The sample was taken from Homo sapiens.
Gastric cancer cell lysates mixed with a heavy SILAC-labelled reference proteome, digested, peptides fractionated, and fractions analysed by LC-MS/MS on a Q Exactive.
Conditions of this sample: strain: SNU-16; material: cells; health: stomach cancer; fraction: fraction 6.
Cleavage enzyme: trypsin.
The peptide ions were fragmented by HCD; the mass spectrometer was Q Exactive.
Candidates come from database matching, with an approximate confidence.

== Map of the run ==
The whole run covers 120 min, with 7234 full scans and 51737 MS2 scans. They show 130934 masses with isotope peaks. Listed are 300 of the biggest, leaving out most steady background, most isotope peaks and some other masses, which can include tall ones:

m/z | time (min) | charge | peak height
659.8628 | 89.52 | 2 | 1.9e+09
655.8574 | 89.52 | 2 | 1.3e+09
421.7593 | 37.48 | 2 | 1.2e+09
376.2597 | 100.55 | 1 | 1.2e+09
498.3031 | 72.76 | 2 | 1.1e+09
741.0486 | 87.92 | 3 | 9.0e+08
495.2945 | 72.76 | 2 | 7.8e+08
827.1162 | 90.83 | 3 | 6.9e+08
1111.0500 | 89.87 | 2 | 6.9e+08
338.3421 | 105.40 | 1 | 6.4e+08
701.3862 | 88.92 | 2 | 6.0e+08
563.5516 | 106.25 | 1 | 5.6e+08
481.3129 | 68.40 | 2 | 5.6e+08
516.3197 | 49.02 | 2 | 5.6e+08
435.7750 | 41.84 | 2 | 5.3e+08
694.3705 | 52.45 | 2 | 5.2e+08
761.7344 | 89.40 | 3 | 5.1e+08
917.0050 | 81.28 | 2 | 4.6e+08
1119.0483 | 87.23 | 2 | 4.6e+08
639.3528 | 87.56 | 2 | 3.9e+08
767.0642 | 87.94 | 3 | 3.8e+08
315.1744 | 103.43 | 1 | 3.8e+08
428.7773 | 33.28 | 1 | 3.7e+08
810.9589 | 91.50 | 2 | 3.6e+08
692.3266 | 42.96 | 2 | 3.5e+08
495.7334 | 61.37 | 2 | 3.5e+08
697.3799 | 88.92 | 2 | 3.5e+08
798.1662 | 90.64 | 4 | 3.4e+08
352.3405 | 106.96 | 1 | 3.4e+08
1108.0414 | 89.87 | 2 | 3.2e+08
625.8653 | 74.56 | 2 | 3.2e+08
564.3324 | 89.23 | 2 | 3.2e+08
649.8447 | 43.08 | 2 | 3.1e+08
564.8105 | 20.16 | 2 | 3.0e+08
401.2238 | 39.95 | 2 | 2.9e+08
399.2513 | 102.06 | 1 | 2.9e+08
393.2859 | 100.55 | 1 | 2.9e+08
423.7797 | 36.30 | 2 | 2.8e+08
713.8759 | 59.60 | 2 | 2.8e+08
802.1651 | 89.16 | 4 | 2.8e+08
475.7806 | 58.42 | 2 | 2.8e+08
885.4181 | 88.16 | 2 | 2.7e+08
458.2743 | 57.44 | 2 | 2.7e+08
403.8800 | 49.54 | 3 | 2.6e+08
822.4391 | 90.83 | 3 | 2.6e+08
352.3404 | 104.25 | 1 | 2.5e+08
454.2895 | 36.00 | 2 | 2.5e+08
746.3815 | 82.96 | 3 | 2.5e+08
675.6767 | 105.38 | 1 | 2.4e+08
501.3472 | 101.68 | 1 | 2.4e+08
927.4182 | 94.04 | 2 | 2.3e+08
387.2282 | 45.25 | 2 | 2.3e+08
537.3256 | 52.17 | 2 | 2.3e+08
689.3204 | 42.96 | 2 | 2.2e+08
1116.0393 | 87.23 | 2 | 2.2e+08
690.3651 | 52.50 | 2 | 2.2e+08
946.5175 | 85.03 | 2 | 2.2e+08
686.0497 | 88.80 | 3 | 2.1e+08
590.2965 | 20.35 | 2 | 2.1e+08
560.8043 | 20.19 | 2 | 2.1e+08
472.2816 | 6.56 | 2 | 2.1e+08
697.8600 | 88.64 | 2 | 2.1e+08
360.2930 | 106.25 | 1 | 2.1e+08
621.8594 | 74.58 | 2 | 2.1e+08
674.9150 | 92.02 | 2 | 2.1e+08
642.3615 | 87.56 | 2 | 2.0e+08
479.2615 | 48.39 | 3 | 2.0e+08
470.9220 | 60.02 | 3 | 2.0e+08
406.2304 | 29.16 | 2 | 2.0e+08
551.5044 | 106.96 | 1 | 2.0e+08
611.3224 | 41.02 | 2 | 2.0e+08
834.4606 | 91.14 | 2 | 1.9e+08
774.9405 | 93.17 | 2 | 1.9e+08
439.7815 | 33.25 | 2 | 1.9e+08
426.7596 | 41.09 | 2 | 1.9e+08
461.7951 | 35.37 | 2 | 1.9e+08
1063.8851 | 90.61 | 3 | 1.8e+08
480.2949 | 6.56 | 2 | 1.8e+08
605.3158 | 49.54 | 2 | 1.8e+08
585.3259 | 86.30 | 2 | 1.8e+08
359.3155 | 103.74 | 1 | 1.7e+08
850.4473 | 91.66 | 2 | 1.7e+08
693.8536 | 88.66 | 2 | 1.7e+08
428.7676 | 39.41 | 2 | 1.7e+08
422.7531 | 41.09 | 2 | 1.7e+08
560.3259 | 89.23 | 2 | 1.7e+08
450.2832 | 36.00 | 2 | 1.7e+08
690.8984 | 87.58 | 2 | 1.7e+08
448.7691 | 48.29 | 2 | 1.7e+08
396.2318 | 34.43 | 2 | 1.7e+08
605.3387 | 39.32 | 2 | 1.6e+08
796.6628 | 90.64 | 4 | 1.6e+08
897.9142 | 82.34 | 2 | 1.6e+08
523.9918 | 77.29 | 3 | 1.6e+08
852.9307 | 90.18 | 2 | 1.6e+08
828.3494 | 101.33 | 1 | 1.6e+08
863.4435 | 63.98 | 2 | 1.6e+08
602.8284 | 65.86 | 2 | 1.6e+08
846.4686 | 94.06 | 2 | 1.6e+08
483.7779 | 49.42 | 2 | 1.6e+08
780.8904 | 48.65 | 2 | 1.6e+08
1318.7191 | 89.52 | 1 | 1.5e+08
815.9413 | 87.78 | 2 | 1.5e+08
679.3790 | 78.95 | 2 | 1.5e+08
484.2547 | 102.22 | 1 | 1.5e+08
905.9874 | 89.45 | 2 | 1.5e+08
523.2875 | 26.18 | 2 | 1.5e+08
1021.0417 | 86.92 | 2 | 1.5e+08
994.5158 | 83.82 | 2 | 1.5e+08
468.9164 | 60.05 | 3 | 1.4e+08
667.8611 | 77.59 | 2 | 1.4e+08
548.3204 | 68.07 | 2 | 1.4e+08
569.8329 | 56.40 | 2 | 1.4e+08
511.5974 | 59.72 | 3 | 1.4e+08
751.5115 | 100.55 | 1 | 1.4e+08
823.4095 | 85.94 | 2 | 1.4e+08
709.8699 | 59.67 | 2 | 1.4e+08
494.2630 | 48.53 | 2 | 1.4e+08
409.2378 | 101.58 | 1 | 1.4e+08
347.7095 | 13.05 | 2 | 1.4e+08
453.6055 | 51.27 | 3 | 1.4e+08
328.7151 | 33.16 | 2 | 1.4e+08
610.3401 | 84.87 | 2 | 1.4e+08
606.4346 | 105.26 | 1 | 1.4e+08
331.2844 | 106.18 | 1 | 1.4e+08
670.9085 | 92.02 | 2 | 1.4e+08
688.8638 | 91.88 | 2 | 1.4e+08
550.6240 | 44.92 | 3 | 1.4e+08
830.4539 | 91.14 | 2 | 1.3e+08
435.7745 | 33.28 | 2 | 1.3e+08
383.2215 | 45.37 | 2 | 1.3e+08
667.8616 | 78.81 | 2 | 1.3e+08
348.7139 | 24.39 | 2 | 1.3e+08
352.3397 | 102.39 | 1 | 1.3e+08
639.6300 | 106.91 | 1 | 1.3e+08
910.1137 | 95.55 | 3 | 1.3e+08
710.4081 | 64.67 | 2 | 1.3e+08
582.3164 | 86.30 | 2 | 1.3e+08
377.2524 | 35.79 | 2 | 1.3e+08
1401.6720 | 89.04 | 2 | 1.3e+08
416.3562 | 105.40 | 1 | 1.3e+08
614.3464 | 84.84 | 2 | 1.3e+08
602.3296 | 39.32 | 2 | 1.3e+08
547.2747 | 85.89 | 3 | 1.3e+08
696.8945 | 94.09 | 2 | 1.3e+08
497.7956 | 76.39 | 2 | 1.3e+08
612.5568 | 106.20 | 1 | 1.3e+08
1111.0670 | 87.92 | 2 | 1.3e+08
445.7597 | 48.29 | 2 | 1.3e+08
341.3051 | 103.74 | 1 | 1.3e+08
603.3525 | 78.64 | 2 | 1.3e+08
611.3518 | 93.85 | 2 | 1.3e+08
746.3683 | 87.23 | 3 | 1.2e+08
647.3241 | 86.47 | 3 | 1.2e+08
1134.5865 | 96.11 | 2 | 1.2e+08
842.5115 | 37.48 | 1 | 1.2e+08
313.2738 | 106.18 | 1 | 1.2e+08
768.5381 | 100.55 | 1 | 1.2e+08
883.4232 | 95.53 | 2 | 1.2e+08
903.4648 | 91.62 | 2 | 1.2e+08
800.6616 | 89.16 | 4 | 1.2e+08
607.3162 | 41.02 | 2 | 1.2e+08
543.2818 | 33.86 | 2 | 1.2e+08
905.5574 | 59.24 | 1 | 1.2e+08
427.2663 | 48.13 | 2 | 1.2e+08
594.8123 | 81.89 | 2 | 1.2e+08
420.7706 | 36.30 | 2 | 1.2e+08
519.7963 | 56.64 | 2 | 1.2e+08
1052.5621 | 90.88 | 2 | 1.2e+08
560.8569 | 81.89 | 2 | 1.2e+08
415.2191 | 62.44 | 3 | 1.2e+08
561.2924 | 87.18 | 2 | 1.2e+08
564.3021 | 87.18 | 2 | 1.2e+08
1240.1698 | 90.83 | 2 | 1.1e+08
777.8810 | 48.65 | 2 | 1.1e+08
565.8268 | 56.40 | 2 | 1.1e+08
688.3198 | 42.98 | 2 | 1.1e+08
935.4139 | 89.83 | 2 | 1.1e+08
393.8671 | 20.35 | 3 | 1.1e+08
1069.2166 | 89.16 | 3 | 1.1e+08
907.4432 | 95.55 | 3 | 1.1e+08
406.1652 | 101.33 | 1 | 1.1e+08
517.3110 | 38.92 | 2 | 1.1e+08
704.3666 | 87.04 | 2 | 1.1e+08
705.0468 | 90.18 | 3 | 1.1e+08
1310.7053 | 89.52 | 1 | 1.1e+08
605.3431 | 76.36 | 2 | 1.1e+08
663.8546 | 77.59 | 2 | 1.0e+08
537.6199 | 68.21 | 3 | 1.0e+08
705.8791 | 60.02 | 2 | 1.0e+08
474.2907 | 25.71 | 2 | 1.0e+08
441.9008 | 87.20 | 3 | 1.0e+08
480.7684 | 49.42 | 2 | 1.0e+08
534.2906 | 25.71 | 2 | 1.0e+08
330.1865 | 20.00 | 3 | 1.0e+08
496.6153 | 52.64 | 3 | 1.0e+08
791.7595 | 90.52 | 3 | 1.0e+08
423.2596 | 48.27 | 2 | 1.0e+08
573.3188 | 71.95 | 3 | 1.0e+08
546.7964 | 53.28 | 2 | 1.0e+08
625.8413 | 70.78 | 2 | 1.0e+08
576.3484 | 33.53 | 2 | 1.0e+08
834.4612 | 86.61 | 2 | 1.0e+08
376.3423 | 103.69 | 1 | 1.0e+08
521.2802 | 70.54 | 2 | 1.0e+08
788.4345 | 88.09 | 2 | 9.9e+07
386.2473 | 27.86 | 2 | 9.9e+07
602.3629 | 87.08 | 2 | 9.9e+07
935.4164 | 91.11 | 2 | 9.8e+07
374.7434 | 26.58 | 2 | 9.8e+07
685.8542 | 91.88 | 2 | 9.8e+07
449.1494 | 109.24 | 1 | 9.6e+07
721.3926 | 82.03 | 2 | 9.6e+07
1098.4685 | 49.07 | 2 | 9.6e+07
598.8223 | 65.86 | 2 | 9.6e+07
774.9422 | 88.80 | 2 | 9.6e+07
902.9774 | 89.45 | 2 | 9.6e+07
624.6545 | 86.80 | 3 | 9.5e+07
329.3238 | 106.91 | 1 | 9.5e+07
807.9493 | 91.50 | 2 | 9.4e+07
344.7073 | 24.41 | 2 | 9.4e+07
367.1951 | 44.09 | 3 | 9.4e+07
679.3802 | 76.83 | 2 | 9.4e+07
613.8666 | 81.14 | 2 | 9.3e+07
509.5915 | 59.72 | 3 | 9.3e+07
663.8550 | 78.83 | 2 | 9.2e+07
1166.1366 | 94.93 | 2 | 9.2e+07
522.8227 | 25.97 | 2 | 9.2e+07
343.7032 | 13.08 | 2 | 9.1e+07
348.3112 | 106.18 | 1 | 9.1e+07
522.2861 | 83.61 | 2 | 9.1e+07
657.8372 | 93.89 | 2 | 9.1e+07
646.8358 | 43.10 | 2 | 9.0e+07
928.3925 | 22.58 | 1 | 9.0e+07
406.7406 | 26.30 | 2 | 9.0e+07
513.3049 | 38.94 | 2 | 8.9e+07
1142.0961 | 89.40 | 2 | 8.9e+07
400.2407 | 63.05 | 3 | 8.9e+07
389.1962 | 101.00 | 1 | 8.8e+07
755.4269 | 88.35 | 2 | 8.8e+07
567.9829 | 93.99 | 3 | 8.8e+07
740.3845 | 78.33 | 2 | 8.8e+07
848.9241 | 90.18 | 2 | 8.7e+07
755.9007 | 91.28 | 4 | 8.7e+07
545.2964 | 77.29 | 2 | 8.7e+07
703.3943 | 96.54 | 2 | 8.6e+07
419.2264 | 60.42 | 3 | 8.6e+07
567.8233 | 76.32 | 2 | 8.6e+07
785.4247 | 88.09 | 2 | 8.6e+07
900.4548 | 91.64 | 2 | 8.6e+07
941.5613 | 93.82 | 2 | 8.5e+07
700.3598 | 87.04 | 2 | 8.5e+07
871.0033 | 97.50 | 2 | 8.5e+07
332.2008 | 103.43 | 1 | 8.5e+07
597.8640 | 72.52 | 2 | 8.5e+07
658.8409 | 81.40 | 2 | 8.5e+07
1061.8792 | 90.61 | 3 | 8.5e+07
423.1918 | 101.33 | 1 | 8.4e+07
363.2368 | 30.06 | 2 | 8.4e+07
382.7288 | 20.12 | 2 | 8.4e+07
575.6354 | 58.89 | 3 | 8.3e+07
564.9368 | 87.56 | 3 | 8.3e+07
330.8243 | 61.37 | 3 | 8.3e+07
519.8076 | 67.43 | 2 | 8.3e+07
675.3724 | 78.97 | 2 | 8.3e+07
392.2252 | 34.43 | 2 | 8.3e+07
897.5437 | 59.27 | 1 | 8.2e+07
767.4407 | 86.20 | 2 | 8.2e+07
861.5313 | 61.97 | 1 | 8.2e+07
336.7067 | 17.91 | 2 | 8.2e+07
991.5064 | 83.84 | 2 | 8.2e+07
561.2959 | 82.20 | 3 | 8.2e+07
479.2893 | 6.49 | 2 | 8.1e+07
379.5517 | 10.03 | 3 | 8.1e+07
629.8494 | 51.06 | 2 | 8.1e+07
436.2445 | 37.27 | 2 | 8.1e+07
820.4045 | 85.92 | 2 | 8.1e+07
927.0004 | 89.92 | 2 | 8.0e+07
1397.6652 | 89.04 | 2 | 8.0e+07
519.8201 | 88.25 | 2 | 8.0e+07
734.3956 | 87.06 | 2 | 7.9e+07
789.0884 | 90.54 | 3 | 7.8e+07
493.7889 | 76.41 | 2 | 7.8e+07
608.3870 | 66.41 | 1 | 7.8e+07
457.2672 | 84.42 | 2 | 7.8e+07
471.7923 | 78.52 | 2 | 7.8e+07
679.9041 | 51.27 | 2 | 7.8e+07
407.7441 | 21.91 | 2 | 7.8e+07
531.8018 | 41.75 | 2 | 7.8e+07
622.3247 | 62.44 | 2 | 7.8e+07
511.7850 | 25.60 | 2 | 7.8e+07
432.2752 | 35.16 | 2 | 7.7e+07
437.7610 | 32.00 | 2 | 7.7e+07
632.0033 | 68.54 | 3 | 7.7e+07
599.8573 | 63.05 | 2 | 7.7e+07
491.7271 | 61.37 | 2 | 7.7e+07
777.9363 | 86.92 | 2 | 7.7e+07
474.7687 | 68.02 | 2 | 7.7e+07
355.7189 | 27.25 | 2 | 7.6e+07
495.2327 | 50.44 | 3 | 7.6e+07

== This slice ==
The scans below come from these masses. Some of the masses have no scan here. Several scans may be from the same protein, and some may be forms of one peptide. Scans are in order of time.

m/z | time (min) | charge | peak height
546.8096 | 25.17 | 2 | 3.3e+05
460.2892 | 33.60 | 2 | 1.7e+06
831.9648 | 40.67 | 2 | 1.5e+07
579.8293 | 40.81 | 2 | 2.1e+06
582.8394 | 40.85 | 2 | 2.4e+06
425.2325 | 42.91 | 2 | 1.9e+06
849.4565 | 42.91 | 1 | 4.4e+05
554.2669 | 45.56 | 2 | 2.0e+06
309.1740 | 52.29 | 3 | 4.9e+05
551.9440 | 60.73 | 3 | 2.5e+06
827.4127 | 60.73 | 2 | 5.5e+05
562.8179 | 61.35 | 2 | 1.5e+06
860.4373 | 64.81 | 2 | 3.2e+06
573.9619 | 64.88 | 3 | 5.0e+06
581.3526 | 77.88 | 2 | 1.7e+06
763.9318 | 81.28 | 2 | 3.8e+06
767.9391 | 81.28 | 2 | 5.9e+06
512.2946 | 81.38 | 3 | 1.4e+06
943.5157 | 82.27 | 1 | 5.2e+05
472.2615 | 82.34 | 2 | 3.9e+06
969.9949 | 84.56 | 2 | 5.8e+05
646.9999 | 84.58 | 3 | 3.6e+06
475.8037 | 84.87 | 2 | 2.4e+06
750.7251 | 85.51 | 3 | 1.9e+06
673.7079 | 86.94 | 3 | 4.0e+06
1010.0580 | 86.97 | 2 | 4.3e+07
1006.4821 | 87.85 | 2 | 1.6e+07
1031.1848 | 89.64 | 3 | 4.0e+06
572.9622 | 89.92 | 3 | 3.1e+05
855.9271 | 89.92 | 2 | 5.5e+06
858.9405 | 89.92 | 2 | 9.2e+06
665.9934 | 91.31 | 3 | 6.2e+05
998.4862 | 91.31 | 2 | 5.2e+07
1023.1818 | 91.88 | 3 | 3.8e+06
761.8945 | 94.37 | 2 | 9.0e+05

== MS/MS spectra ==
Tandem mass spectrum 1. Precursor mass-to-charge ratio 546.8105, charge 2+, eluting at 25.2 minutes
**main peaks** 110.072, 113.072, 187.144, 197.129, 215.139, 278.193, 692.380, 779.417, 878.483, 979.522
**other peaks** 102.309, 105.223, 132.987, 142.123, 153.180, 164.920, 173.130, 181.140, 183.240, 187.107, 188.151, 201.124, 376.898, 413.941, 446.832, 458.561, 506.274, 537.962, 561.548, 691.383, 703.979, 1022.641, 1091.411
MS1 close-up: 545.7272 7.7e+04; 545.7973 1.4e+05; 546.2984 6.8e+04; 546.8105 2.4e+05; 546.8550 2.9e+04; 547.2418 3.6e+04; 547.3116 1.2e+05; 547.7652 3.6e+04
Candidate: LTVSSVNNPR[+6.0201] - 0.99
From: Protein PAT1 homolog 1 (PATL1, Q86TB9)
Peaks accounted for: 173.130: int TV-CO, 181.140: y1+, 187.107: int VS, 187.144: a2+, 197.129: b2-H2O+, 201.124: int TV, 215.139: b2+, 278.193: y2+, 506.274: y4+, 692.380: y6+, 779.417: y7+, 878.483: y8+, 979.522: y9+

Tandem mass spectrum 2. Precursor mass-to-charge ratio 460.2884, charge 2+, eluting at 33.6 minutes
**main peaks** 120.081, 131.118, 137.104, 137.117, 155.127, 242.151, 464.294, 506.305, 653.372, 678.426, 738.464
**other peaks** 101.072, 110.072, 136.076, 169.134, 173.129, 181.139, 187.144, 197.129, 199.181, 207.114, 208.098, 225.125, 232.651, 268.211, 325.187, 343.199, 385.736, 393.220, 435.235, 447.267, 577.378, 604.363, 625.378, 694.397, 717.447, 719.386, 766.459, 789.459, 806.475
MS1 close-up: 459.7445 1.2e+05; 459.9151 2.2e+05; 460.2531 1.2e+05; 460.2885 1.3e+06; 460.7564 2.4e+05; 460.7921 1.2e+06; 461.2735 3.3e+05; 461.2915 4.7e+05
Candidate: LQTLPVSR[+6.0201] - 0.99
From: Man(5)GlcNAc(2)-PP-dolichol translocation protein RFT1 (RFT1, Q96AA3)
Peaks accounted for: 101.072: imm(Q), 169.134: int PV-CO, 181.139: y1+, 197.129: int PV, 225.125: b2-NH3+, 232.651: y4++, 242.151: b2+, 325.187: b3-H2O+, 343.199: b3+, 447.267: y4-NH3+, 464.294: y4+, 577.378: y5+, 678.426: y6+, 789.459: y7-NH3+

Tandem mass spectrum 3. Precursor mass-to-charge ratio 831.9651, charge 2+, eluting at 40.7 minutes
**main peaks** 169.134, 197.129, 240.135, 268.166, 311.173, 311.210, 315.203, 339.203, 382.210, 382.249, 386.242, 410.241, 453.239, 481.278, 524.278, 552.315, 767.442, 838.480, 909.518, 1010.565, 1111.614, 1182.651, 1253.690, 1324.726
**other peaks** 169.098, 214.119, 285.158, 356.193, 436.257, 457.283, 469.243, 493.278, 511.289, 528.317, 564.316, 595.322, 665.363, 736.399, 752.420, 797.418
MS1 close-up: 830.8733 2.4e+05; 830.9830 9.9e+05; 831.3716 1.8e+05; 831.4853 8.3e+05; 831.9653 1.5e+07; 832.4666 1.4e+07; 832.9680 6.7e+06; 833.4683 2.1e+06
Candidate: unassigned

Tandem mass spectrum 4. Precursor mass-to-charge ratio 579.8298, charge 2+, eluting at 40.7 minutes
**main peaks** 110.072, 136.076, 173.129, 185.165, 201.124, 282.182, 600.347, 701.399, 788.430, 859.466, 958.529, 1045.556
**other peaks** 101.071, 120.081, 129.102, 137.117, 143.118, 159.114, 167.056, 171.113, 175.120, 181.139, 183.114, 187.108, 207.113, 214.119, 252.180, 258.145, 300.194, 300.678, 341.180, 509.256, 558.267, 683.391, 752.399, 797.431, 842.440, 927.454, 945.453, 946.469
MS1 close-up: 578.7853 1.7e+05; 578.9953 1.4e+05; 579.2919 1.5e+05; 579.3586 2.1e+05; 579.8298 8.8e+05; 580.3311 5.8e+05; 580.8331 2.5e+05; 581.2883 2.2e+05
Candidate: LSVASTPISQR - 0.99
From: Nucleolar and spindle-associated protein 1 (NUSAP1, Q9BXS6)
Peaks accounted for: 101.071: imm(Q), 143.118: int VA-CO, 159.114: int SV-CO, 171.113: int VA, 173.129: a2+, 175.120: y1+, 183.114: b2-H2O+, 187.108: int SV, 201.124: b2+, 258.145: int SVA, 282.182: b3-H2O+, 300.194: b3+, 300.678: y5++, 600.347: y5+, 683.391: y6-H2O+, 701.399: y6+, 788.430: y7+, 842.440: y8-NH3+, 859.466: y8+, 958.529: y9+, 1045.556: y10+

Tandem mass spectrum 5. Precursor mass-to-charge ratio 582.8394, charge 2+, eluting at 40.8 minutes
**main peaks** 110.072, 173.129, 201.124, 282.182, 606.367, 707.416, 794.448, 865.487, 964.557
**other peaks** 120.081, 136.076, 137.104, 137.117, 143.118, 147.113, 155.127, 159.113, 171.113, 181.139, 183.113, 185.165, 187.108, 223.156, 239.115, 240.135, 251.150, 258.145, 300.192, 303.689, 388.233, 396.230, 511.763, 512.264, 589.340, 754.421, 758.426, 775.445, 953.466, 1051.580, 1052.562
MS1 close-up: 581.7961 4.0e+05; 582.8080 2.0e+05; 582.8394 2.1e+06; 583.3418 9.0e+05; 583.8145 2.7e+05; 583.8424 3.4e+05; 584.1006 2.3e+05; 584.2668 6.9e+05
Compared with scan 4, this peptide measures about 6.02 Da heavier. Shared peaks include that scan's b2+ and b3+. Moved by the same mass, divided by the ion's charge: that scan's y1+ to 181.139, y5+ to 606.367, y5++ to 303.689, y6+ to 707.416, y7+ to 794.448.
Candidate: LSVASTPISQR[+6.0201] - 0.99
From: Nucleolar and spindle-associated protein 1 (NUSAP1, Q9BXS6)
Peaks accounted for: 143.118: int VA-CO, 159.113: int SV-CO, 171.113: int VA, 173.129: a2+, 181.139: y1+, 183.113: b2-H2O+, 187.108: int SV, 201.124: b2+, 240.135: int SVA-H2O, 258.145: int SVA, 282.182: b3-H2O+, 300.192: b3+, 303.689: y5++, 396.230: y3+, 589.340: y5-NH3+, 606.367: y5+, 707.416: y6+, 794.448: y7+, 865.487: y8+, 964.557: y9+, 1051.580: y10+

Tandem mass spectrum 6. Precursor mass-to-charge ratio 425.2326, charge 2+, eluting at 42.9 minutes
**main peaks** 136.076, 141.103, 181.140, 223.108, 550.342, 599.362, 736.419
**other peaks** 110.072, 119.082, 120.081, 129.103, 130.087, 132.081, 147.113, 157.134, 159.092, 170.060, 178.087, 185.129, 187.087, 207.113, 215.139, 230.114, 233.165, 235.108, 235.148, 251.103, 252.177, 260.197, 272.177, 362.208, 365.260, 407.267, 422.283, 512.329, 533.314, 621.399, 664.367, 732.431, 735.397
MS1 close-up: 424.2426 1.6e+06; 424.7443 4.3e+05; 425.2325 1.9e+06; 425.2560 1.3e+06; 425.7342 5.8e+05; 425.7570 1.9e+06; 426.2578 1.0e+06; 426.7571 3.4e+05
Candidate: SYSFIAR[+6.0201] - 0.99
From: Calcium homeostasis endoplasmic reticulum protein (CHERP, Q8IWX8)
Peaks accounted for: 120.081: imm(F), 136.076: imm(Y), 157.134: int IA-CO, 181.140: y1+, 185.129: int IA, 207.113: int SF-CO, 223.108: a2+, 235.108: int SF, 235.148: y2-NH3+, 251.103: b2+, 252.177: y2+, 365.260: y3+, 512.329: y4+, 599.362: y5+

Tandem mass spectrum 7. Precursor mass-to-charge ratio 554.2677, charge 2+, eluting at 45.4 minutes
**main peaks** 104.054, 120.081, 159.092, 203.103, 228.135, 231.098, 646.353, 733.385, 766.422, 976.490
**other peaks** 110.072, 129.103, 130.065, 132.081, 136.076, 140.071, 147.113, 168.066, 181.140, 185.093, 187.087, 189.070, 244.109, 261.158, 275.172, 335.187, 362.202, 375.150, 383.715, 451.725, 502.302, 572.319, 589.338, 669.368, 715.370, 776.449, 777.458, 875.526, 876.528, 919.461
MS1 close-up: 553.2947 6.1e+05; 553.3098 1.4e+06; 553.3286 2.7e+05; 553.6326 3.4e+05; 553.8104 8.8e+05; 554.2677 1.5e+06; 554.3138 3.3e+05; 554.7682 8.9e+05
Candidate: MGWSGSGGLGAK - 0.99
From: Calcium homeostasis endoplasmic reticulum protein (CHERP, Q8IWX8)
Peaks accounted for: 104.054: imm(M), 129.103: y1-H2O+, 147.113: y1+, 159.092: imm(W), 189.070: b2+, 228.135: int GGL, 244.109: int GW, 275.172: y3+, 375.150: b3+, 451.725: y10-NH3++, 502.302: y6+, 589.338: y7+, 646.353: y8+, 715.370: y9-H2O+, 733.385: y9+, 919.461: y10+, 976.490: y11+

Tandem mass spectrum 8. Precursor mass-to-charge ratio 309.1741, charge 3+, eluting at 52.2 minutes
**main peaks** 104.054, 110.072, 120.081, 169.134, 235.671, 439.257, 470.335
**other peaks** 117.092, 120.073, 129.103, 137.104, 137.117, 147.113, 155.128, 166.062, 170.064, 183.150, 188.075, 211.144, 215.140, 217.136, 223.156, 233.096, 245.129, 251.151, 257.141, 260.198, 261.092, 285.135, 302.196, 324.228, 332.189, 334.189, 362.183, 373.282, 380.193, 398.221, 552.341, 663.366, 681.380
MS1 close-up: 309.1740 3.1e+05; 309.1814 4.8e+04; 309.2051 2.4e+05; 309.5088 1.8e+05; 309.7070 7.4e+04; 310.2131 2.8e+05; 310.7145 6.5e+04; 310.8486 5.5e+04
Candidate: LMELHFK[+8.0142] - 0.99
From: Beta-catenin-like protein 1 (CTNNBL1, Q8WYA6)
Peaks accounted for: 104.054: imm(M), 110.072: imm(H), 120.081: imm(F), 137.117: y1-H2O+, 155.128: y1+, 217.136: a2+, 223.156: int LH-CO, 233.096: int ME-CO, 245.129: b2+, 251.151: int LH, 257.141: int HF-CO, 261.092: int ME, 285.135: int HF, 302.196: y2+, 332.189: y5-H2O++, 362.183: int ELH-H2O, 380.193: int ELH, 398.221: int LHF, 439.257: y3+, 552.341: y4+, 663.366: y5-H2O+, 681.380: y5+

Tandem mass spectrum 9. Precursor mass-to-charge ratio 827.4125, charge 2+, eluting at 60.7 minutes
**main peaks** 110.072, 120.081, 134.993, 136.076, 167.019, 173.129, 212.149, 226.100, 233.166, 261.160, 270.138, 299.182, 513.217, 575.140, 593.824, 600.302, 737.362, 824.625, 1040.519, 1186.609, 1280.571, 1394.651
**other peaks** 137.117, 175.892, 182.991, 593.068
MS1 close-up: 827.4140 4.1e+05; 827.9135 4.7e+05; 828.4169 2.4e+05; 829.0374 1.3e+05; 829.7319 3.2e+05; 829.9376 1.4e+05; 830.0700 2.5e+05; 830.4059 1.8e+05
Candidate: IFINNEWHDSVSGK[+8.0142] - 0.90
From: Aldehyde dehydrogenase 1A1 (ALDH1A1, P00352)
Peaks accounted for: 110.072: imm(H), 120.081: imm(F), 137.117: y1-H2O+, 212.149: y2+, 233.166: a2+, 261.160: b2+, 299.182: y3+, 600.302: y6+, 737.362: y7+, 1280.571: y11+

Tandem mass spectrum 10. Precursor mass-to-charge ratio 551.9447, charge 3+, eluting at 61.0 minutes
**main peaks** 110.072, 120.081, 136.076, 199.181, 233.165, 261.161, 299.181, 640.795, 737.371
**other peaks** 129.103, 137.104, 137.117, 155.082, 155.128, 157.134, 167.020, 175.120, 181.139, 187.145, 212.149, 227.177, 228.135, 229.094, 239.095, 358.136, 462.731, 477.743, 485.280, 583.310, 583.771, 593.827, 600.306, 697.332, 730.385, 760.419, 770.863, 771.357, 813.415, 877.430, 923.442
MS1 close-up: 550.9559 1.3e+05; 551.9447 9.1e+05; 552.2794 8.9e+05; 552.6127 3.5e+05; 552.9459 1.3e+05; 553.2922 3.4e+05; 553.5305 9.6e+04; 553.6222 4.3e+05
The same neutral mass as scan 9, in a different charge state and at about the same time. Shared peaks include that scan's b2+, y2+, y3+, y6+ and y7+.
Candidate: IFINNEWHDSVSGK[+8.0142] - 0.99
From: Aldehyde dehydrogenase 1A1 (ALDH1A1, P00352)
Peaks accounted for: 110.072: imm(H), 120.081: imm(F), 137.117: y1-H2O+, 155.128: y1+, 212.149: y2+, 228.135: int IN, 229.094: int NN, 233.165: a2+, 261.161: b2+, 299.181: y3+, 358.136: int NNE, 485.280: y5+, 583.771: y10++, 600.306: y6+, 640.795: y11++, 697.332: y12++, 737.371: y7+, 770.863: y13++, 923.442: y8+

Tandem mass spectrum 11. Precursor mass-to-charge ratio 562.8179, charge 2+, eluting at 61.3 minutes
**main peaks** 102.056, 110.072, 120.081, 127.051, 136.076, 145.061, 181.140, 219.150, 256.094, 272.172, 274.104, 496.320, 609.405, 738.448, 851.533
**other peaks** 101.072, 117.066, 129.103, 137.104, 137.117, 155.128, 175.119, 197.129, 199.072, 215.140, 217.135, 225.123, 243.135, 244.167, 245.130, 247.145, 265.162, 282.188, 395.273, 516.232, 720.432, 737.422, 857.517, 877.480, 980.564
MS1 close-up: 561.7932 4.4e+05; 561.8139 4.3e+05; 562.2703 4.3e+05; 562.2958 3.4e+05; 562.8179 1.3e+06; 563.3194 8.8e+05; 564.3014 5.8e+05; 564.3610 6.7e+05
Candidate: GSELEITLTR[+6.0201] - 0.99
From: Isoleucine--tRNA ligase, cytoplasmic (IARS1, P41252)
Peaks accounted for: 102.056: imm(E), 117.066: a2+, 127.051: b2-H2O+, 145.061: b2+, 181.140: y1+, 197.129: int IT-H2O, 215.140: int IT, 225.123: int EL-H2O, 243.135: int EL, 256.094: b3-H2O+, 265.162: y2-NH3+, 274.104: b3+, 282.188: y2+, 395.273: y3+, 496.320: y4+, 516.232: b5+, 609.405: y5+, 720.432: y6-H2O+, 738.448: y6+, 851.533: y7+

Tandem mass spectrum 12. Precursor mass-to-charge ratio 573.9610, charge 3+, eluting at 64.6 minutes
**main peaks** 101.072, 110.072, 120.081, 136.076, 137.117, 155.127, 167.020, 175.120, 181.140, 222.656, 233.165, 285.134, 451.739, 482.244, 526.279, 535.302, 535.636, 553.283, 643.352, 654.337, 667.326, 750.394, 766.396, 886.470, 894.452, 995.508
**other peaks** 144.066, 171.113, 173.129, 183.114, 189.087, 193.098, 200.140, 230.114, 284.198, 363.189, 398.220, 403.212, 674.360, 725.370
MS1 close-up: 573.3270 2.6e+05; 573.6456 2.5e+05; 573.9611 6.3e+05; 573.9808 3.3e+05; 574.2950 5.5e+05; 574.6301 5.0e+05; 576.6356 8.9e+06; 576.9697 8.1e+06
Candidate: HFLQQATQVNAWDR[+6.0201] - 0.99
From: Nuclear pore glycoprotein p62 (NUP62, P37198)
Peaks accounted for: 101.072: imm(Q), 110.072: imm(H), 120.081: imm(F), 181.140: y1+, 230.114: int TQ, 285.134: b2+, 363.189: b6++, 398.220: b3+, 482.244: y3+, 526.279: b4+, 553.283: y4+, 654.337: b5+, 667.326: y5+, 725.370: b6+, 766.396: y6+, 894.452: y7+, 995.508: y8+

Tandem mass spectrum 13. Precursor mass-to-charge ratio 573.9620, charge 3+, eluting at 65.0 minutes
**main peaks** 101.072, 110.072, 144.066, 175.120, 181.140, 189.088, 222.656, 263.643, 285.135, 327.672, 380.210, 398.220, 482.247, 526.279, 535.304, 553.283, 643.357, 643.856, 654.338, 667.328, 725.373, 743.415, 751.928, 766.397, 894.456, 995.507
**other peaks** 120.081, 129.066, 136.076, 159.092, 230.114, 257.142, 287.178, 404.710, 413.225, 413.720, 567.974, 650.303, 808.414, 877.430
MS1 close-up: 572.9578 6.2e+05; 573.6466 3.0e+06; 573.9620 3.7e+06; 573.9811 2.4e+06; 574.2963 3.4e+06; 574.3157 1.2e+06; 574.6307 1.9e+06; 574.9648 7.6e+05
The same precursor as scan 12 and at about the same time. Shared peaks include scan 12's b6+, y1+, y3+, y4+, y5+, y6+, y7+ and y8+.
Candidate: HFLQQATQVNAWDR[+6.0201] - 0.99
From: Nuclear pore glycoprotein p62 (NUP62, P37198)
Peaks accounted for: 101.072: imm(Q), 110.072: imm(H), 120.081: imm(F), 159.092: imm(W), 181.140: y1+, 230.114: int TQ, 257.142: a2+, 263.643: b4++, 285.135: b2+, 327.672: b5++, 380.210: b3-H2O+, 398.220: b3+, 404.710: b7-H2O++, 413.720: b7++, 482.247: y3+, 526.279: b4+, 553.283: y4+, 650.303: y5-NH3+, 654.338: b5+, 667.328: y5+, 725.373: b6+, 766.397: y6+, 808.414: b7-H2O+, 877.430: y7-NH3+, 894.456: y7+, 995.507: y8+

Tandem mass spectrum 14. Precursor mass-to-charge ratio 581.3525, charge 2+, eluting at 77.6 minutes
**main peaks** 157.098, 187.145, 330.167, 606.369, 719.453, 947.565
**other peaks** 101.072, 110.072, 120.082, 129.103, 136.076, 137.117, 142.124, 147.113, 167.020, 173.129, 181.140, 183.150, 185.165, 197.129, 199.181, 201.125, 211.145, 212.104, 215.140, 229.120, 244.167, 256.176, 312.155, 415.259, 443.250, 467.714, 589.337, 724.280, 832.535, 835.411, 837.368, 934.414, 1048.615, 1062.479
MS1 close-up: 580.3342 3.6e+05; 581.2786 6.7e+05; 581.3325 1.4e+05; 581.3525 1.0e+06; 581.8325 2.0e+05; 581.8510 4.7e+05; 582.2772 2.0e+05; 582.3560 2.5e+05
Candidate: ITDLLPNITR[+6.0201] - 0.99
From: Man(5)GlcNAc(2)-PP-dolichol translocation protein RFT1 (RFT1, Q96AA3)
Peaks accounted for: 181.140: y1+, 183.150: int LP-CO, 187.145: a2+, 197.129: b2-H2O+, 201.125: int DL-CO, 211.145: int LP, 212.104: int PN, 215.140: b2+, 229.120: int DL, 312.155: b3-H2O+, 330.167: b3+, 415.259: a4+, 443.250: b4+, 589.337: y5-NH3+, 606.369: y5+, 719.453: y6+, 832.535: y7+, 947.565: y8+, 1048.615: y9+

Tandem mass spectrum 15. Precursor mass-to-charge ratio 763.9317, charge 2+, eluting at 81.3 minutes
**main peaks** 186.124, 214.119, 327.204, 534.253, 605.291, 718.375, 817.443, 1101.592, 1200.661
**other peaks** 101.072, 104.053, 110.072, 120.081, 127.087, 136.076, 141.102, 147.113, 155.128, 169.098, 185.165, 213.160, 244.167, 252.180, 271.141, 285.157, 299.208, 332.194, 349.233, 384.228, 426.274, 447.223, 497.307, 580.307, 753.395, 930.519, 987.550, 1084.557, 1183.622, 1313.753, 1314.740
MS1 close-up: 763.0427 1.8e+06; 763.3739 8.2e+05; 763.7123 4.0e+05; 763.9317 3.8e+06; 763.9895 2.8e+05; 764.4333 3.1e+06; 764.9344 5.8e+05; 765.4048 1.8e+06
Candidate: NVIVNGLVLASDGQK - 0.99
From: Isoleucine--tRNA ligase, cytoplasmic (IARS1, P41252)
Peaks accounted for: 101.072: imm(Q), 147.113: y1+, 185.165: int VI-CO, 186.124: a2+, 213.160: int VI, 214.119: b2+, 271.141: int VNG, 285.157: int NGL, 299.208: a3+, 327.204: b3+, 332.194: y3+, 384.228: int IVNG, 426.274: b4+, 447.223: y4+, 534.253: y5+, 580.307: b6-NH3+, 605.291: y6+, 718.375: y7+, 817.443: y8+, 930.519: y9+, 987.550: y10+, 1084.557: y11-NH3+, 1101.592: y11+, 1200.661: y12+, 1313.753: y13+

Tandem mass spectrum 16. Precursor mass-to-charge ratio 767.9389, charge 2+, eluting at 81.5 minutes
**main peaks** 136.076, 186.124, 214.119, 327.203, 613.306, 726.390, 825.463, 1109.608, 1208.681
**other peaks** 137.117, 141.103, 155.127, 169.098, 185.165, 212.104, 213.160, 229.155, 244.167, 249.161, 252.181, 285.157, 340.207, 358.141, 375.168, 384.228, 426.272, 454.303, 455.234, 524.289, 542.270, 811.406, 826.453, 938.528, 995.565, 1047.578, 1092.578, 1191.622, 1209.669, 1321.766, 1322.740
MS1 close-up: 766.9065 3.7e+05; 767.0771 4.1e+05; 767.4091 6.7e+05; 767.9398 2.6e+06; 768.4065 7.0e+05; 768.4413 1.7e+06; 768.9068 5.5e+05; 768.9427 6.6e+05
Compared with scan 15, this peptide measures about 8.01 Da heavier. Recurring here: that scan's b2+, b3+ and b4+. Moved by the same mass: scan 15's y1+ to 155.127, y3+ to 340.207, y4+ to 455.234, y5+ to 542.270, y6+ to 613.306.
Candidate: NVIVNGLVLASDGQK[+8.0142] - 0.99
From: Isoleucine--tRNA ligase, cytoplasmic (IARS1, P41252)
Peaks accounted for: 137.117: y1-H2O+, 155.127: y1+, 185.165: int VI-CO, 186.124: a2+, 213.160: int VI, 214.119: b2+, 285.157: int NGL, 327.203: b3+, 340.207: y3+, 384.228: int IVNG, 426.272: b4+, 455.234: y4+, 542.270: y5+, 613.306: y6+, 726.390: y7+, 825.463: y8+, 995.565: y10+, 1092.578: y11-NH3+, 1109.608: y11+, 1208.681: y12+, 1321.766: y13+

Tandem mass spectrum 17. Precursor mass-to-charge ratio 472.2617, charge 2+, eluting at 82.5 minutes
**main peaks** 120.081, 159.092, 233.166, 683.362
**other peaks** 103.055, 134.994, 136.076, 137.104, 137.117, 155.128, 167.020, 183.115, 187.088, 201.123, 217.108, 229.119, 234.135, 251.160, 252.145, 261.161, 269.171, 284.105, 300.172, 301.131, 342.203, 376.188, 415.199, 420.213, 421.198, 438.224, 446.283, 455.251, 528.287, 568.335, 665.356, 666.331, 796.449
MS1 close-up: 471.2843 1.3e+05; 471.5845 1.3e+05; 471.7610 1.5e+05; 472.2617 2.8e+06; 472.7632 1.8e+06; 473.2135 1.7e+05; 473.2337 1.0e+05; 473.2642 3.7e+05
Candidate: FLDLWNK[+8.0142] - 0.99
From: DCN1-like protein 1 (DCUN1D1, Q96GG9)
Peaks accounted for: 120.081: imm(F), 137.117: y1-H2O+, 155.128: y1+, 159.092: imm(W), 201.123: int LD-CO, 229.119: int LD, 233.166: a2+, 251.160: y2-H2O+, 252.145: y2-NH3+, 261.161: b2+, 269.171: y2+, 300.172: int LW, 301.131: int WN, 342.203: int LDL, 376.188: b3+, 415.199: int DLW, 438.224: y3-NH3+, 455.251: y3+, 528.287: int LDLW, 568.335: y4+, 665.356: y5-H2O+, 666.331: y5-NH3+, 683.362: y5+, 796.449: y6+

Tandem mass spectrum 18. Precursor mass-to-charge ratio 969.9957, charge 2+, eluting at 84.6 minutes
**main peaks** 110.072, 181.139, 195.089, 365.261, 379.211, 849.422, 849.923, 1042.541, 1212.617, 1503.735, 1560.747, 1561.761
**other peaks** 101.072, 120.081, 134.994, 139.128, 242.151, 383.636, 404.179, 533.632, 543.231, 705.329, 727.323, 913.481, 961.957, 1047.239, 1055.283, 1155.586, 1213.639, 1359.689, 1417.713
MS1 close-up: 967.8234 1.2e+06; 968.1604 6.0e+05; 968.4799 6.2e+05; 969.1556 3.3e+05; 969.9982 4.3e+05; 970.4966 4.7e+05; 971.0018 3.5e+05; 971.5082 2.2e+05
Candidate: IQHGSGFGIEFNATDALR[+6.0201] - 0.99
From: TIP41-like protein (TIPRL, O75663)
Peaks accounted for: 101.072: imm(Q), 110.072: imm(H), 120.081: imm(F), 181.139: y1+, 195.089: int HG, 242.151: b2+, 365.261: y3+, 379.211: b3+, 849.422: y16++, 849.923: y16++ isotope, 913.481: y8+, 1042.541: y9+, 1212.617: y11+, 1359.689: y12+, 1503.735: y14+, 1560.747: y15+, 1561.761: y15+ isotope

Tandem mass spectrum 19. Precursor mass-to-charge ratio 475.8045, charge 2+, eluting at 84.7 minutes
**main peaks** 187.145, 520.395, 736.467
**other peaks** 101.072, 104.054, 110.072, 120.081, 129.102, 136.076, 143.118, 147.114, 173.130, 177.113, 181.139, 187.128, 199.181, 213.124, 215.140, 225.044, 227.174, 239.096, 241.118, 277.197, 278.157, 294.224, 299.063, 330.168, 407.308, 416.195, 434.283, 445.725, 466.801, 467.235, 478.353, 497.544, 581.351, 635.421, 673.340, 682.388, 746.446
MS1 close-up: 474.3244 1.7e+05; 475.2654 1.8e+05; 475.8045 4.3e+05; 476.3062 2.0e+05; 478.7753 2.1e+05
Candidate: TLTDLLLR[+6.0201] - 0.99
From: Wolframin (WFS1, O76024)
Peaks accounted for: 181.139: y1+, 187.145: a2+, 199.181: int LL-CO, 215.140: b2+, 227.174: int LL, 277.197: y2-NH3+, 294.224: y2+, 330.168: int LTD, 407.308: y3+, 466.801: parent-H2O++, 520.395: y4+, 635.421: y5+, 736.467: y6+

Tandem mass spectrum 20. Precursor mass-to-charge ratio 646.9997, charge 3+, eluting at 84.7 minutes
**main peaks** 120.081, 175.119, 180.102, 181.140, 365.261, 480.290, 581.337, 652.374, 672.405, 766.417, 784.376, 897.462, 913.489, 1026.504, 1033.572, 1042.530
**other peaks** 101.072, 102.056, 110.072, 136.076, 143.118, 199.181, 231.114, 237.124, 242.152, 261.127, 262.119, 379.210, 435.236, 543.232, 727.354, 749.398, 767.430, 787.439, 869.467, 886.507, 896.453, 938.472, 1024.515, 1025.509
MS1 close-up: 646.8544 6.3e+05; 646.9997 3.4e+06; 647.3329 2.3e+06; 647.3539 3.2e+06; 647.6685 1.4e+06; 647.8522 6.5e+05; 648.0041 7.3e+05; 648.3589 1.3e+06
The same neutral mass as scan 18, at another charge and at about the same time. Recurring here: scan 18's b2+, b3+, y1+, y3+, y8+ and y9+.
Candidate: IQHGSGFGIEFNATDALR[+6.0201] - 0.99
From: TIP41-like protein (TIPRL, O75663)
Peaks accounted for: 101.072: imm(Q), 102.056: imm(E), 110.072: imm(H), 120.081: imm(F), 181.140: y1+, 242.152: b2+, 262.119: int FN, 365.261: y3+, 379.210: b3+, 480.290: y4+, 581.337: y5+, 652.374: y6+, 727.354: b7+, 749.398: y7-NH3+, 766.417: y7+, 784.376: b8+, 869.467: a9+, 896.453: y8-NH3+, 897.462: b9+, 913.489: y8+, 1024.515: y9-H2O+, 1025.509: y9-NH3+, 1026.504: b10+, 1042.530: y9+

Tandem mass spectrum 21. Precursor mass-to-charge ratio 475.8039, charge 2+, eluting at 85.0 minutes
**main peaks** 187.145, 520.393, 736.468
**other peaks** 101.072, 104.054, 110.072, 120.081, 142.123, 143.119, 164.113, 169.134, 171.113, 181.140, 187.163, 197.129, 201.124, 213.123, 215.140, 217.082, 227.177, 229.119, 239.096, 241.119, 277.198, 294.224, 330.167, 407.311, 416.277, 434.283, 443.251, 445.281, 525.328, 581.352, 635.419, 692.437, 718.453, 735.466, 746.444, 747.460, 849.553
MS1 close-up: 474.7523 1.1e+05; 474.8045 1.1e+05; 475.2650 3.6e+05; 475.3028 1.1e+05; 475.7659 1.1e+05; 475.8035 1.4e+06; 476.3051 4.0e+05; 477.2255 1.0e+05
The same precursor as scan 19 and at about the same time. The peaks in common include scan 19's b2+, y1+, y2+, y3+, y4+, y5+ and y6+.
Candidate: TLTDLLLR[+6.0201] - 0.99
From: Wolframin (WFS1, O76024)
Peaks accounted for: 164.113: y1-NH3+, 181.140: y1+, 187.145: a2+, 197.129: b2-H2O+, 201.124: int DL-CO, 215.140: b2+, 217.082: int TD, 227.177: int LL, 229.119: int DL, 277.198: y2-NH3+, 294.224: y2+, 330.167: int LTD, 407.311: y3+, 416.277: y7-H2O++, 443.251: int LTDL, 520.393: y4+, 635.419: y5+, 718.453: y6-H2O+, 736.468: y6+, 849.553: y7+

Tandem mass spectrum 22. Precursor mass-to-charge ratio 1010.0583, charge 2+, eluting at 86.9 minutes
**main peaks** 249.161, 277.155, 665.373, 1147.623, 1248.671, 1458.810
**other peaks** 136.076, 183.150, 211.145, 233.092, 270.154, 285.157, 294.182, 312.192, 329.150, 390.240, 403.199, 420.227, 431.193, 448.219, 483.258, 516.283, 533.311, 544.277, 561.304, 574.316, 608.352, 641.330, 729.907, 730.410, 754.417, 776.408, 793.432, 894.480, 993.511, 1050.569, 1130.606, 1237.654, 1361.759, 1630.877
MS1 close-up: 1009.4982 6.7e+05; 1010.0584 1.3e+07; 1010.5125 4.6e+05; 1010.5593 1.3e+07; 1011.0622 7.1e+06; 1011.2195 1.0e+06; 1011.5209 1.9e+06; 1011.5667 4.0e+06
Candidate: YILGNPLTPGVTQGPQIDK[+8.0142] - 0.99
From: Aldehyde dehydrogenase 1A1 (ALDH1A1, P00352)
Peaks accounted for: 136.076: imm(Y), 183.150: int PL-CO, 211.145: int PL, 249.161: a2+, 270.154: y2+, 277.155: b2+, 285.157: int LGN, 294.182: int PLT-H2O, 312.192: int PLT, 390.240: b3+, 483.258: int PGVTQ, 533.311: a5+, 544.277: b5-NH3+, 561.304: b5+, 574.316: y11++, 608.352: y5+, 641.330: b6-NH3+, 665.373: y6+, 729.907: y14++, 730.410: y14++ isotope, 754.417: b7-NH3+, 776.408: y7-NH3+, 793.432: y7+, 894.480: y8+, 1050.569: y10+, 1130.606: y11-NH3+, 1147.623: y11+, 1248.671: y12+, 1361.759: y13+, 1458.810: y14+

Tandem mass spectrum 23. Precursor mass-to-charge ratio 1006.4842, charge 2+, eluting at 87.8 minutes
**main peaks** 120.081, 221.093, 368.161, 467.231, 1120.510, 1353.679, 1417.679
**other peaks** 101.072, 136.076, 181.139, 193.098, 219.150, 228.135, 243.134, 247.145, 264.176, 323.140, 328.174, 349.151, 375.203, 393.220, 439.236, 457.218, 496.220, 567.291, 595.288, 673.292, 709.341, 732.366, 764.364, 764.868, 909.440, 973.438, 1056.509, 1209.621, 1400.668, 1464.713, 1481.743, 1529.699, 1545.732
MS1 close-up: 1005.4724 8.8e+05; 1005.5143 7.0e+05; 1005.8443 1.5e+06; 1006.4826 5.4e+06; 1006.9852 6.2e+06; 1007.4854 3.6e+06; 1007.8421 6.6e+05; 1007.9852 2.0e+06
Candidate: GYFVQPTVFSNVTDEM[+15.9949]R[+6.0201] - 0.99
From: Aldehyde dehydrogenase 1A1 (ALDH1A1, P00352)
Peaks accounted for: 101.072: imm(Q), 120.081: imm(F), 136.076: imm(Y), 181.139: y1+, 193.098: a2+, 219.150: int FV-CO, 221.093: b2+, 228.135: int VQ, 247.145: int FV, 264.176: y2-CH4SO+, 328.174: y2+, 349.151: int FSN, 368.161: b3+, 375.203: int FVQ, 393.220: y3-CH4SO+, 439.236: a4+, 457.218: y3+, 467.231: b4+, 567.291: a5+, 595.288: b5+, 673.292: y5+, 709.341: y12++, 764.364: y13-H2O++, 764.868: y13-H2O++ isotope, 909.440: y8-CH4SO+, 973.438: y8+, 1056.509: y9-CH4SO+, 1120.510: y9+, 1353.679: y12-CH4SO+, 1417.679: y12+, 1481.743: y13-CH4SO+, 1545.732: y13+

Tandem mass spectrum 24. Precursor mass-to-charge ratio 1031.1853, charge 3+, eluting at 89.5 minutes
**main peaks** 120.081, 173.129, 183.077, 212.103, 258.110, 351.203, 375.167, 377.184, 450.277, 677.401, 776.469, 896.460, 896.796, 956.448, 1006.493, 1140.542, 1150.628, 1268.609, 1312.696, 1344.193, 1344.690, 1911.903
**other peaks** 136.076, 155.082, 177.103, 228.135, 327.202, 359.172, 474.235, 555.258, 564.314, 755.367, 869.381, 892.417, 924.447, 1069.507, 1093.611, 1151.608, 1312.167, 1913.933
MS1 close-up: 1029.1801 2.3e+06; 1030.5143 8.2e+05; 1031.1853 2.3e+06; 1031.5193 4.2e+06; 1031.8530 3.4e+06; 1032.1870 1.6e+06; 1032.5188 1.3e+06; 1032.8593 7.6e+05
Candidate: EAGFPPGVVNIVPGYGPTAGAAISSHM[+15.9949]DIDK[+8.0142] - 0.90
From: Aldehyde dehydrogenase 1A1 (ALDH1A1, P00352)
Peaks accounted for: 120.081: imm(F), 136.076: imm(Y), 183.077: b2-H2O+, 258.110: b3+, 327.202: int VNI, 351.203: int PPGV, 375.167: int PGYG, 564.314: int PPGVVN, 755.367: b8+, 869.381: y7+, 956.448: y19++, 1069.507: y9+, 1140.542: y10+, 1268.609: y12+, 1344.193: y27++, 1344.690: y27++ isotope, 1911.903: y19+

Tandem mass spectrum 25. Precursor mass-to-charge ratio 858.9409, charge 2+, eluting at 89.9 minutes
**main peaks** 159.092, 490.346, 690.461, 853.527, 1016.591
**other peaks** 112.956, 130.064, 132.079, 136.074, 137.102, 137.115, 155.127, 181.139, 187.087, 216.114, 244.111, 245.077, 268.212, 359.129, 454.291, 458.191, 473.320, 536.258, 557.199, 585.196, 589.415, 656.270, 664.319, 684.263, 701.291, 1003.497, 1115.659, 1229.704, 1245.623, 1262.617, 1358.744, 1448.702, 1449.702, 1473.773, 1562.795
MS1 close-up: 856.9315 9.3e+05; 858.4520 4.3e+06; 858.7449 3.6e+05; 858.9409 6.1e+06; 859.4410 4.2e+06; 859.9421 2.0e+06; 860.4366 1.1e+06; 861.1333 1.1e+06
Candidate: GWDENVYYTVPLVR[+6.0201] - 0.99
From: Protein NipSnap homolog 1 (NIPSNAP1, Q9BPW8)
Peaks accounted for: 136.074: imm(Y), 159.092: imm(W), 181.139: y1+, 216.114: a2+, 244.111: b2+, 245.077: int DE, 458.191: int DENV, 473.320: y4-NH3+, 490.346: y4+, 585.196: b5-NH3+, 589.415: y5+, 684.263: b6-NH3+, 690.461: y6+, 701.291: b6+, 853.527: y7+, 1016.591: y8+, 1115.659: y9+, 1229.704: y10+, 1358.744: y11+, 1473.773: y12+

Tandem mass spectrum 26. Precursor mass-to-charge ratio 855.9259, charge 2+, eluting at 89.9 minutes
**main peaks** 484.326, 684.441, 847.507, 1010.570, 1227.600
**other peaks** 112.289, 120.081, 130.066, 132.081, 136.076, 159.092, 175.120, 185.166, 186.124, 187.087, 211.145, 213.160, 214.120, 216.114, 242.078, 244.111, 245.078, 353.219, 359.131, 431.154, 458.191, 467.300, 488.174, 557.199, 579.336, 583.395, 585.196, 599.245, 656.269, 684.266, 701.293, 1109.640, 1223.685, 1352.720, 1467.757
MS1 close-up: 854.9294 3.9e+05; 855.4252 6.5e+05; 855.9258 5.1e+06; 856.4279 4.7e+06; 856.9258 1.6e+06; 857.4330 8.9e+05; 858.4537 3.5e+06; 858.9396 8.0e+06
Relative to scan 25, this peptide measures about 6.03 Da lighter. Shared peaks include that scan's b2+ and b6+. Shifted by that mass: scan 25's y4+ to 484.326, y5+ to 583.395, y6+ to 684.441, y7+ to 847.507, y8+ to 1010.570.
Candidate: GWDENVYYTVPLVR - 0.90
From: Protein NipSnap homolog 1 (NIPSNAP1, Q9BPW8)
Peaks accounted for: 136.076: imm(Y), 159.092: imm(W), 175.120: y1+, 185.166: int LV-CO, 186.124: int NV-CO, 211.145: int PL, 213.160: int LV, 214.120: int NV, 216.114: a2+, 244.111: b2+, 245.078: int DE, 359.131: b3+, 458.191: int DENV, 467.300: y4-NH3+, 484.326: y4+, 488.174: b4+, 583.395: y5+, 585.196: b5-NH3+, 684.266: b6-NH3+, 684.441: y6+, 701.293: b6+, 847.507: y7+, 1010.570: y8+, 1109.640: y9+, 1223.685: y10+, 1352.720: y11+, 1467.757: y12+

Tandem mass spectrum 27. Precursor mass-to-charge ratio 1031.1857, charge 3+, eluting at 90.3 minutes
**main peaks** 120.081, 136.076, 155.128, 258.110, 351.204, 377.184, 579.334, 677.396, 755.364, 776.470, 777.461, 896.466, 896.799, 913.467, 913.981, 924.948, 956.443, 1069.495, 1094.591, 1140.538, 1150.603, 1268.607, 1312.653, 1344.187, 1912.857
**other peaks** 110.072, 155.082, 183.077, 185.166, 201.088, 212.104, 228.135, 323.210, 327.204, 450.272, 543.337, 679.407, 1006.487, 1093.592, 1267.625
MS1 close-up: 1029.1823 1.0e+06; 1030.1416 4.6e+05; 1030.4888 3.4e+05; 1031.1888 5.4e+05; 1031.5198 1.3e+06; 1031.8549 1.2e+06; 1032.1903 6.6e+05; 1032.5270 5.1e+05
The same precursor as scan 24. Shared peaks include that scan's b3+, y10+, y12+ and y27++.
Candidate: EAGFPPGVVNIVPGYGPTAGAAISSHM[+15.9949]DIDK[+8.0142] - 0.90
From: Aldehyde dehydrogenase 1A1 (ALDH1A1, P00352)
Peaks accounted for: 110.072: imm(H), 120.081: imm(F), 136.076: imm(Y), 155.128: y1+, 183.077: b2-H2O+, 201.088: b2+, 258.110: b3+, 327.204: int VNI, 351.204: int PPGV, 450.272: int PPGVV, 1140.538: y10+, 1268.607: y12+, 1344.187: y27++

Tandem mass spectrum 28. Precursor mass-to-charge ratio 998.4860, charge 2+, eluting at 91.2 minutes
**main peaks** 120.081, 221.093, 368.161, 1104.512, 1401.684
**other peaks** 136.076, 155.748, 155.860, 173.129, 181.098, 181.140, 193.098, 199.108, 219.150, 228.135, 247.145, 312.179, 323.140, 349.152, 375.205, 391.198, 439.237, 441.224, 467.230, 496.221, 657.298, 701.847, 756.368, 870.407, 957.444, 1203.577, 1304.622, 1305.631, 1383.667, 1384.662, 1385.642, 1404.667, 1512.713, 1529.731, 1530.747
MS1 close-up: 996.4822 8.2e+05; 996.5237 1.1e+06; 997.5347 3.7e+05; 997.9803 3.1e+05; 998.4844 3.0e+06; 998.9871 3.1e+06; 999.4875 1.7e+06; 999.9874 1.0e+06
Against scan 23, the neutral mass is about 16.00 Da lighter. Shared peaks include that scan's b2+, b3+, b4+ and y1+. Moved by the same mass: scan 23's y2+ to 312.179, y3+ to 441.224, y5+ to 657.298, y8+ to 957.444, y9+ to 1104.512.
Candidate: GYFVQPTVFSNVTDEMR[+6.0201] - 0.99
From: Aldehyde dehydrogenase 1A1 (ALDH1A1, P00352)
Peaks accounted for: 120.081: imm(F), 136.076: imm(Y), 181.098: int PT-H2O, 181.140: y1+, 193.098: a2+, 199.108: int PT, 219.150: int FV-CO, 221.093: b2+, 228.135: int VQ, 247.145: int FV, 312.179: y2+, 349.152: int FSN, 368.161: b3+, 375.205: int FVQ, 439.237: a4+, 441.224: y3+, 467.230: b4+, 657.298: y5+, 756.368: y6+, 870.407: y7+, 957.444: y8+, 1104.512: y9+, 1203.577: y10+, 1304.622: y11+, 1305.631: y11+ isotope, 1383.667: y12-H2O+, 1384.662: y12-NH3+, 1401.684: y12+, 1512.713: y13-NH3+, 1529.731: y13+, 1530.747: y13+ isotope

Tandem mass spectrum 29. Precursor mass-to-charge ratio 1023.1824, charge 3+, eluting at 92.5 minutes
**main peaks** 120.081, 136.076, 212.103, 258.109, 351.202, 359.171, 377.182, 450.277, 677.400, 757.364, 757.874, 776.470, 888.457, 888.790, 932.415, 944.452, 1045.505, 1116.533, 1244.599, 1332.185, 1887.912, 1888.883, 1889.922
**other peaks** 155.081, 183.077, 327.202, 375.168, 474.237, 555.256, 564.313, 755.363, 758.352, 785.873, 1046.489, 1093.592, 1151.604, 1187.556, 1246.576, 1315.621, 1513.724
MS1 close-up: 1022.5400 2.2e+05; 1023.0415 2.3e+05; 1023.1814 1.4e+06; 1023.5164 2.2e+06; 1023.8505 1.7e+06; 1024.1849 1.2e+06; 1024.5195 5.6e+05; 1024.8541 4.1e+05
Against scan 24, this peptide measures about 24.01 Da lighter. Shared peaks include that scan's b3+ and b8+. Moved by the same mass, divided by the ion's charge: that scan's y9+ to 1045.505, y10+ to 1116.533, y12+ to 1244.599, y19+ to 1887.912, y19++ to 944.452.
Candidate: EAGFPPGVVNIVPGYGPTAGAAISSHMDIDK - 0.90
From: Aldehyde dehydrogenase 1A1 (ALDH1A1, P00352)
Peaks accounted for: 120.081: imm(F), 136.076: imm(Y), 155.081: int PG, 183.077: b2-H2O+, 258.109: b3+, 327.202: int VNI, 351.202: int PPGV, 375.168: int PGYG, 564.313: int PPGVVN, 755.363: b8+, 757.364: y15++, 758.352: y6+, 785.873: y16++, 932.415: y8+, 944.452: y19++, 1045.505: y9+, 1116.533: y10+, 1187.556: y11+, 1244.599: y12+, 1315.621: y13+, 1332.185: y27++, 1513.724: y15+, 1887.912: y19+

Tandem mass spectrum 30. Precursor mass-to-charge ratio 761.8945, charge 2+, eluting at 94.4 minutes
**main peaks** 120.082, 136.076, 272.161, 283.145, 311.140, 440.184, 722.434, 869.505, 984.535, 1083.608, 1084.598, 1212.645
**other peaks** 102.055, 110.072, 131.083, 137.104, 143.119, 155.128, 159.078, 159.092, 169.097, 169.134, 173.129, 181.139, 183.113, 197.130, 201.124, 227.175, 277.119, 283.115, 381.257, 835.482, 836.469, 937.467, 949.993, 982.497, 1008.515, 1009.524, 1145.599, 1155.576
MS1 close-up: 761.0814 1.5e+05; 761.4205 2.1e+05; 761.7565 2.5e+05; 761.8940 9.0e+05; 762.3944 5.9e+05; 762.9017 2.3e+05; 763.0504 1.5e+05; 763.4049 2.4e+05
Candidate: YFEVDFPMIVTR[+6.0201] - 0.99
From: Leucine carboxyl methyltransferase 1 (LCMT1, Q9UIC8)
Peaks accounted for: 102.055: imm(E), 120.082: imm(F), 136.076: imm(Y), 173.129: int VT-CO, 181.139: y1+, 183.113: int VT-H2O, 201.124: int VT, 277.119: int FE, 283.145: a2+, 311.140: b2+, 381.257: y3+, 440.184: b3+, 722.434: y6+, 869.505: y7+, 984.535: y8+, 1083.608: y9+, 1212.645: y10+

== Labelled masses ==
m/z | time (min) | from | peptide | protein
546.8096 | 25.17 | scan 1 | LTVSSVNNPR[+6.0201] | PATL1
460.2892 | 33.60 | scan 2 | LQTLPVSR[+6.0201] | RFT1
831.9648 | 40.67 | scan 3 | no label | -
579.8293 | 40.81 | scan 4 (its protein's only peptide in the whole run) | LSVASTPISQR | NUSAP1 (rests on one peptide)
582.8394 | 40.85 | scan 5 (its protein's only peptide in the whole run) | LSVASTPISQR[+6.0201] | NUSAP1 (rests on one peptide)
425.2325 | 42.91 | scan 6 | SYSFIAR[+6.0201] | CHERP
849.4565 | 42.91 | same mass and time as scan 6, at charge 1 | SYSFIAR[+6.0201] | CHERP
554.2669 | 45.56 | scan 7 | MGWSGSGGLGAK | CHERP
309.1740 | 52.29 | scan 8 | LMELHFK[+8.0142] | CTNNBL1
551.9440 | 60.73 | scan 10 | IFINNEWHDSVSGK[+8.0142] | ALDH1A1
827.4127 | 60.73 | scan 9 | IFINNEWHDSVSGK[+8.0142] | ALDH1A1
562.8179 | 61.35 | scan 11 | GSELEITLTR[+6.0201] | IARS1
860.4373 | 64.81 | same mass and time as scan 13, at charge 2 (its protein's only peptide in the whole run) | HFLQQATQVNAWDR[+6.0201] | NUP62 (rests on one peptide)
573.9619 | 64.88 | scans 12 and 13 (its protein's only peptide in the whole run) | HFLQQATQVNAWDR[+6.0201] | NUP62 (rests on one peptide)
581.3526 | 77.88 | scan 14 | ITDLLPNITR[+6.0201] | RFT1
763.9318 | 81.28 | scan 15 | NVIVNGLVLASDGQK | IARS1
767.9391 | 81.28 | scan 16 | NVIVNGLVLASDGQK[+8.0142] | IARS1
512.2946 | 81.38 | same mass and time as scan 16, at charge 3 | NVIVNGLVLASDGQK[+8.0142] | IARS1
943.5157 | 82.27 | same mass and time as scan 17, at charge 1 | FLDLWNK[+8.0142] | DCUN1D1
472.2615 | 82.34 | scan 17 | FLDLWNK[+8.0142] | DCUN1D1
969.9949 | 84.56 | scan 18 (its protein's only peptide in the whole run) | IQHGSGFGIEFNATDALR[+6.0201] | TIPRL (rests on one peptide)
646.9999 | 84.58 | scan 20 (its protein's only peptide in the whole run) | IQHGSGFGIEFNATDALR[+6.0201] | TIPRL (rests on one peptide)
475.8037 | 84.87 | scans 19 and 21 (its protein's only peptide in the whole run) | TLTDLLLR[+6.0201] | WFS1 (rests on one peptide)
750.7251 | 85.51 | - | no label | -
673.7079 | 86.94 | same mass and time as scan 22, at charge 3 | YILGNPLTPGVTQGPQIDK[+8.0142] | ALDH1A1
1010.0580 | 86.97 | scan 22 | YILGNPLTPGVTQGPQIDK[+8.0142] | ALDH1A1
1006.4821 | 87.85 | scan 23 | GYFVQPTVFSNVTDEM[+15.9949]R[+6.0201] | ALDH1A1
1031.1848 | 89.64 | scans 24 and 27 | EAGFPPGVVNIVPGYGPTAGAAISSHM[+15.9949]DIDK[+8.0142] | ALDH1A1
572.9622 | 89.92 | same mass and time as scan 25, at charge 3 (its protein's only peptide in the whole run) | GWDENVYYTVPLVR[+6.0201] | NIPSNAP1 (rests on one peptide)
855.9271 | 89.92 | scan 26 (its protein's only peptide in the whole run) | GWDENVYYTVPLVR | NIPSNAP1 (rests on one peptide)
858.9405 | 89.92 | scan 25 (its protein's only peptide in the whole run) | GWDENVYYTVPLVR[+6.0201] | NIPSNAP1 (rests on one peptide)
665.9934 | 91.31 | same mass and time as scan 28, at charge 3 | GYFVQPTVFSNVTDEMR[+6.0201] | ALDH1A1
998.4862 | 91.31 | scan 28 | GYFVQPTVFSNVTDEMR[+6.0201] | ALDH1A1
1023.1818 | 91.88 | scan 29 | EAGFPPGVVNIVPGYGPTAGAAISSHMDIDK | ALDH1A1
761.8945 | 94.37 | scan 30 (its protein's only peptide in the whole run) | YFEVDFPMIVTR[+6.0201] | LCMT1 (rests on one peptide)

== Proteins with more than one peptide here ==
- Scans 2 and 14: 2 peptides of Man(5)GlcNAc(2)-PP-dolichol translocation protein RFT1 (RFT1, Q96AA3). These scans cover residues 213-230 of its 541 residues.
- Scans 6 and 7: 2 peptides of Calcium homeostasis endoplasmic reticulum protein (CHERP, Q8IWX8). These scans cover residues 852-863 and 902-908 of its 916 residues.
- Scans 9, 10, 22, 23, 24, 27, 28 and 29: 4 peptides of Aldehyde dehydrogenase 1A1 (ALDH1A1, P00352). These scans cover residues 23-36, 211-241, 330-348 and 379-395 of its 501 residues.
- Scans 11, 15 and 16: 2 peptides of Isoleucine--tRNA ligase, cytoplasmic (IARS1, P41252). These scans cover residues 586-600 and 1062-1071 of its 1262 residues.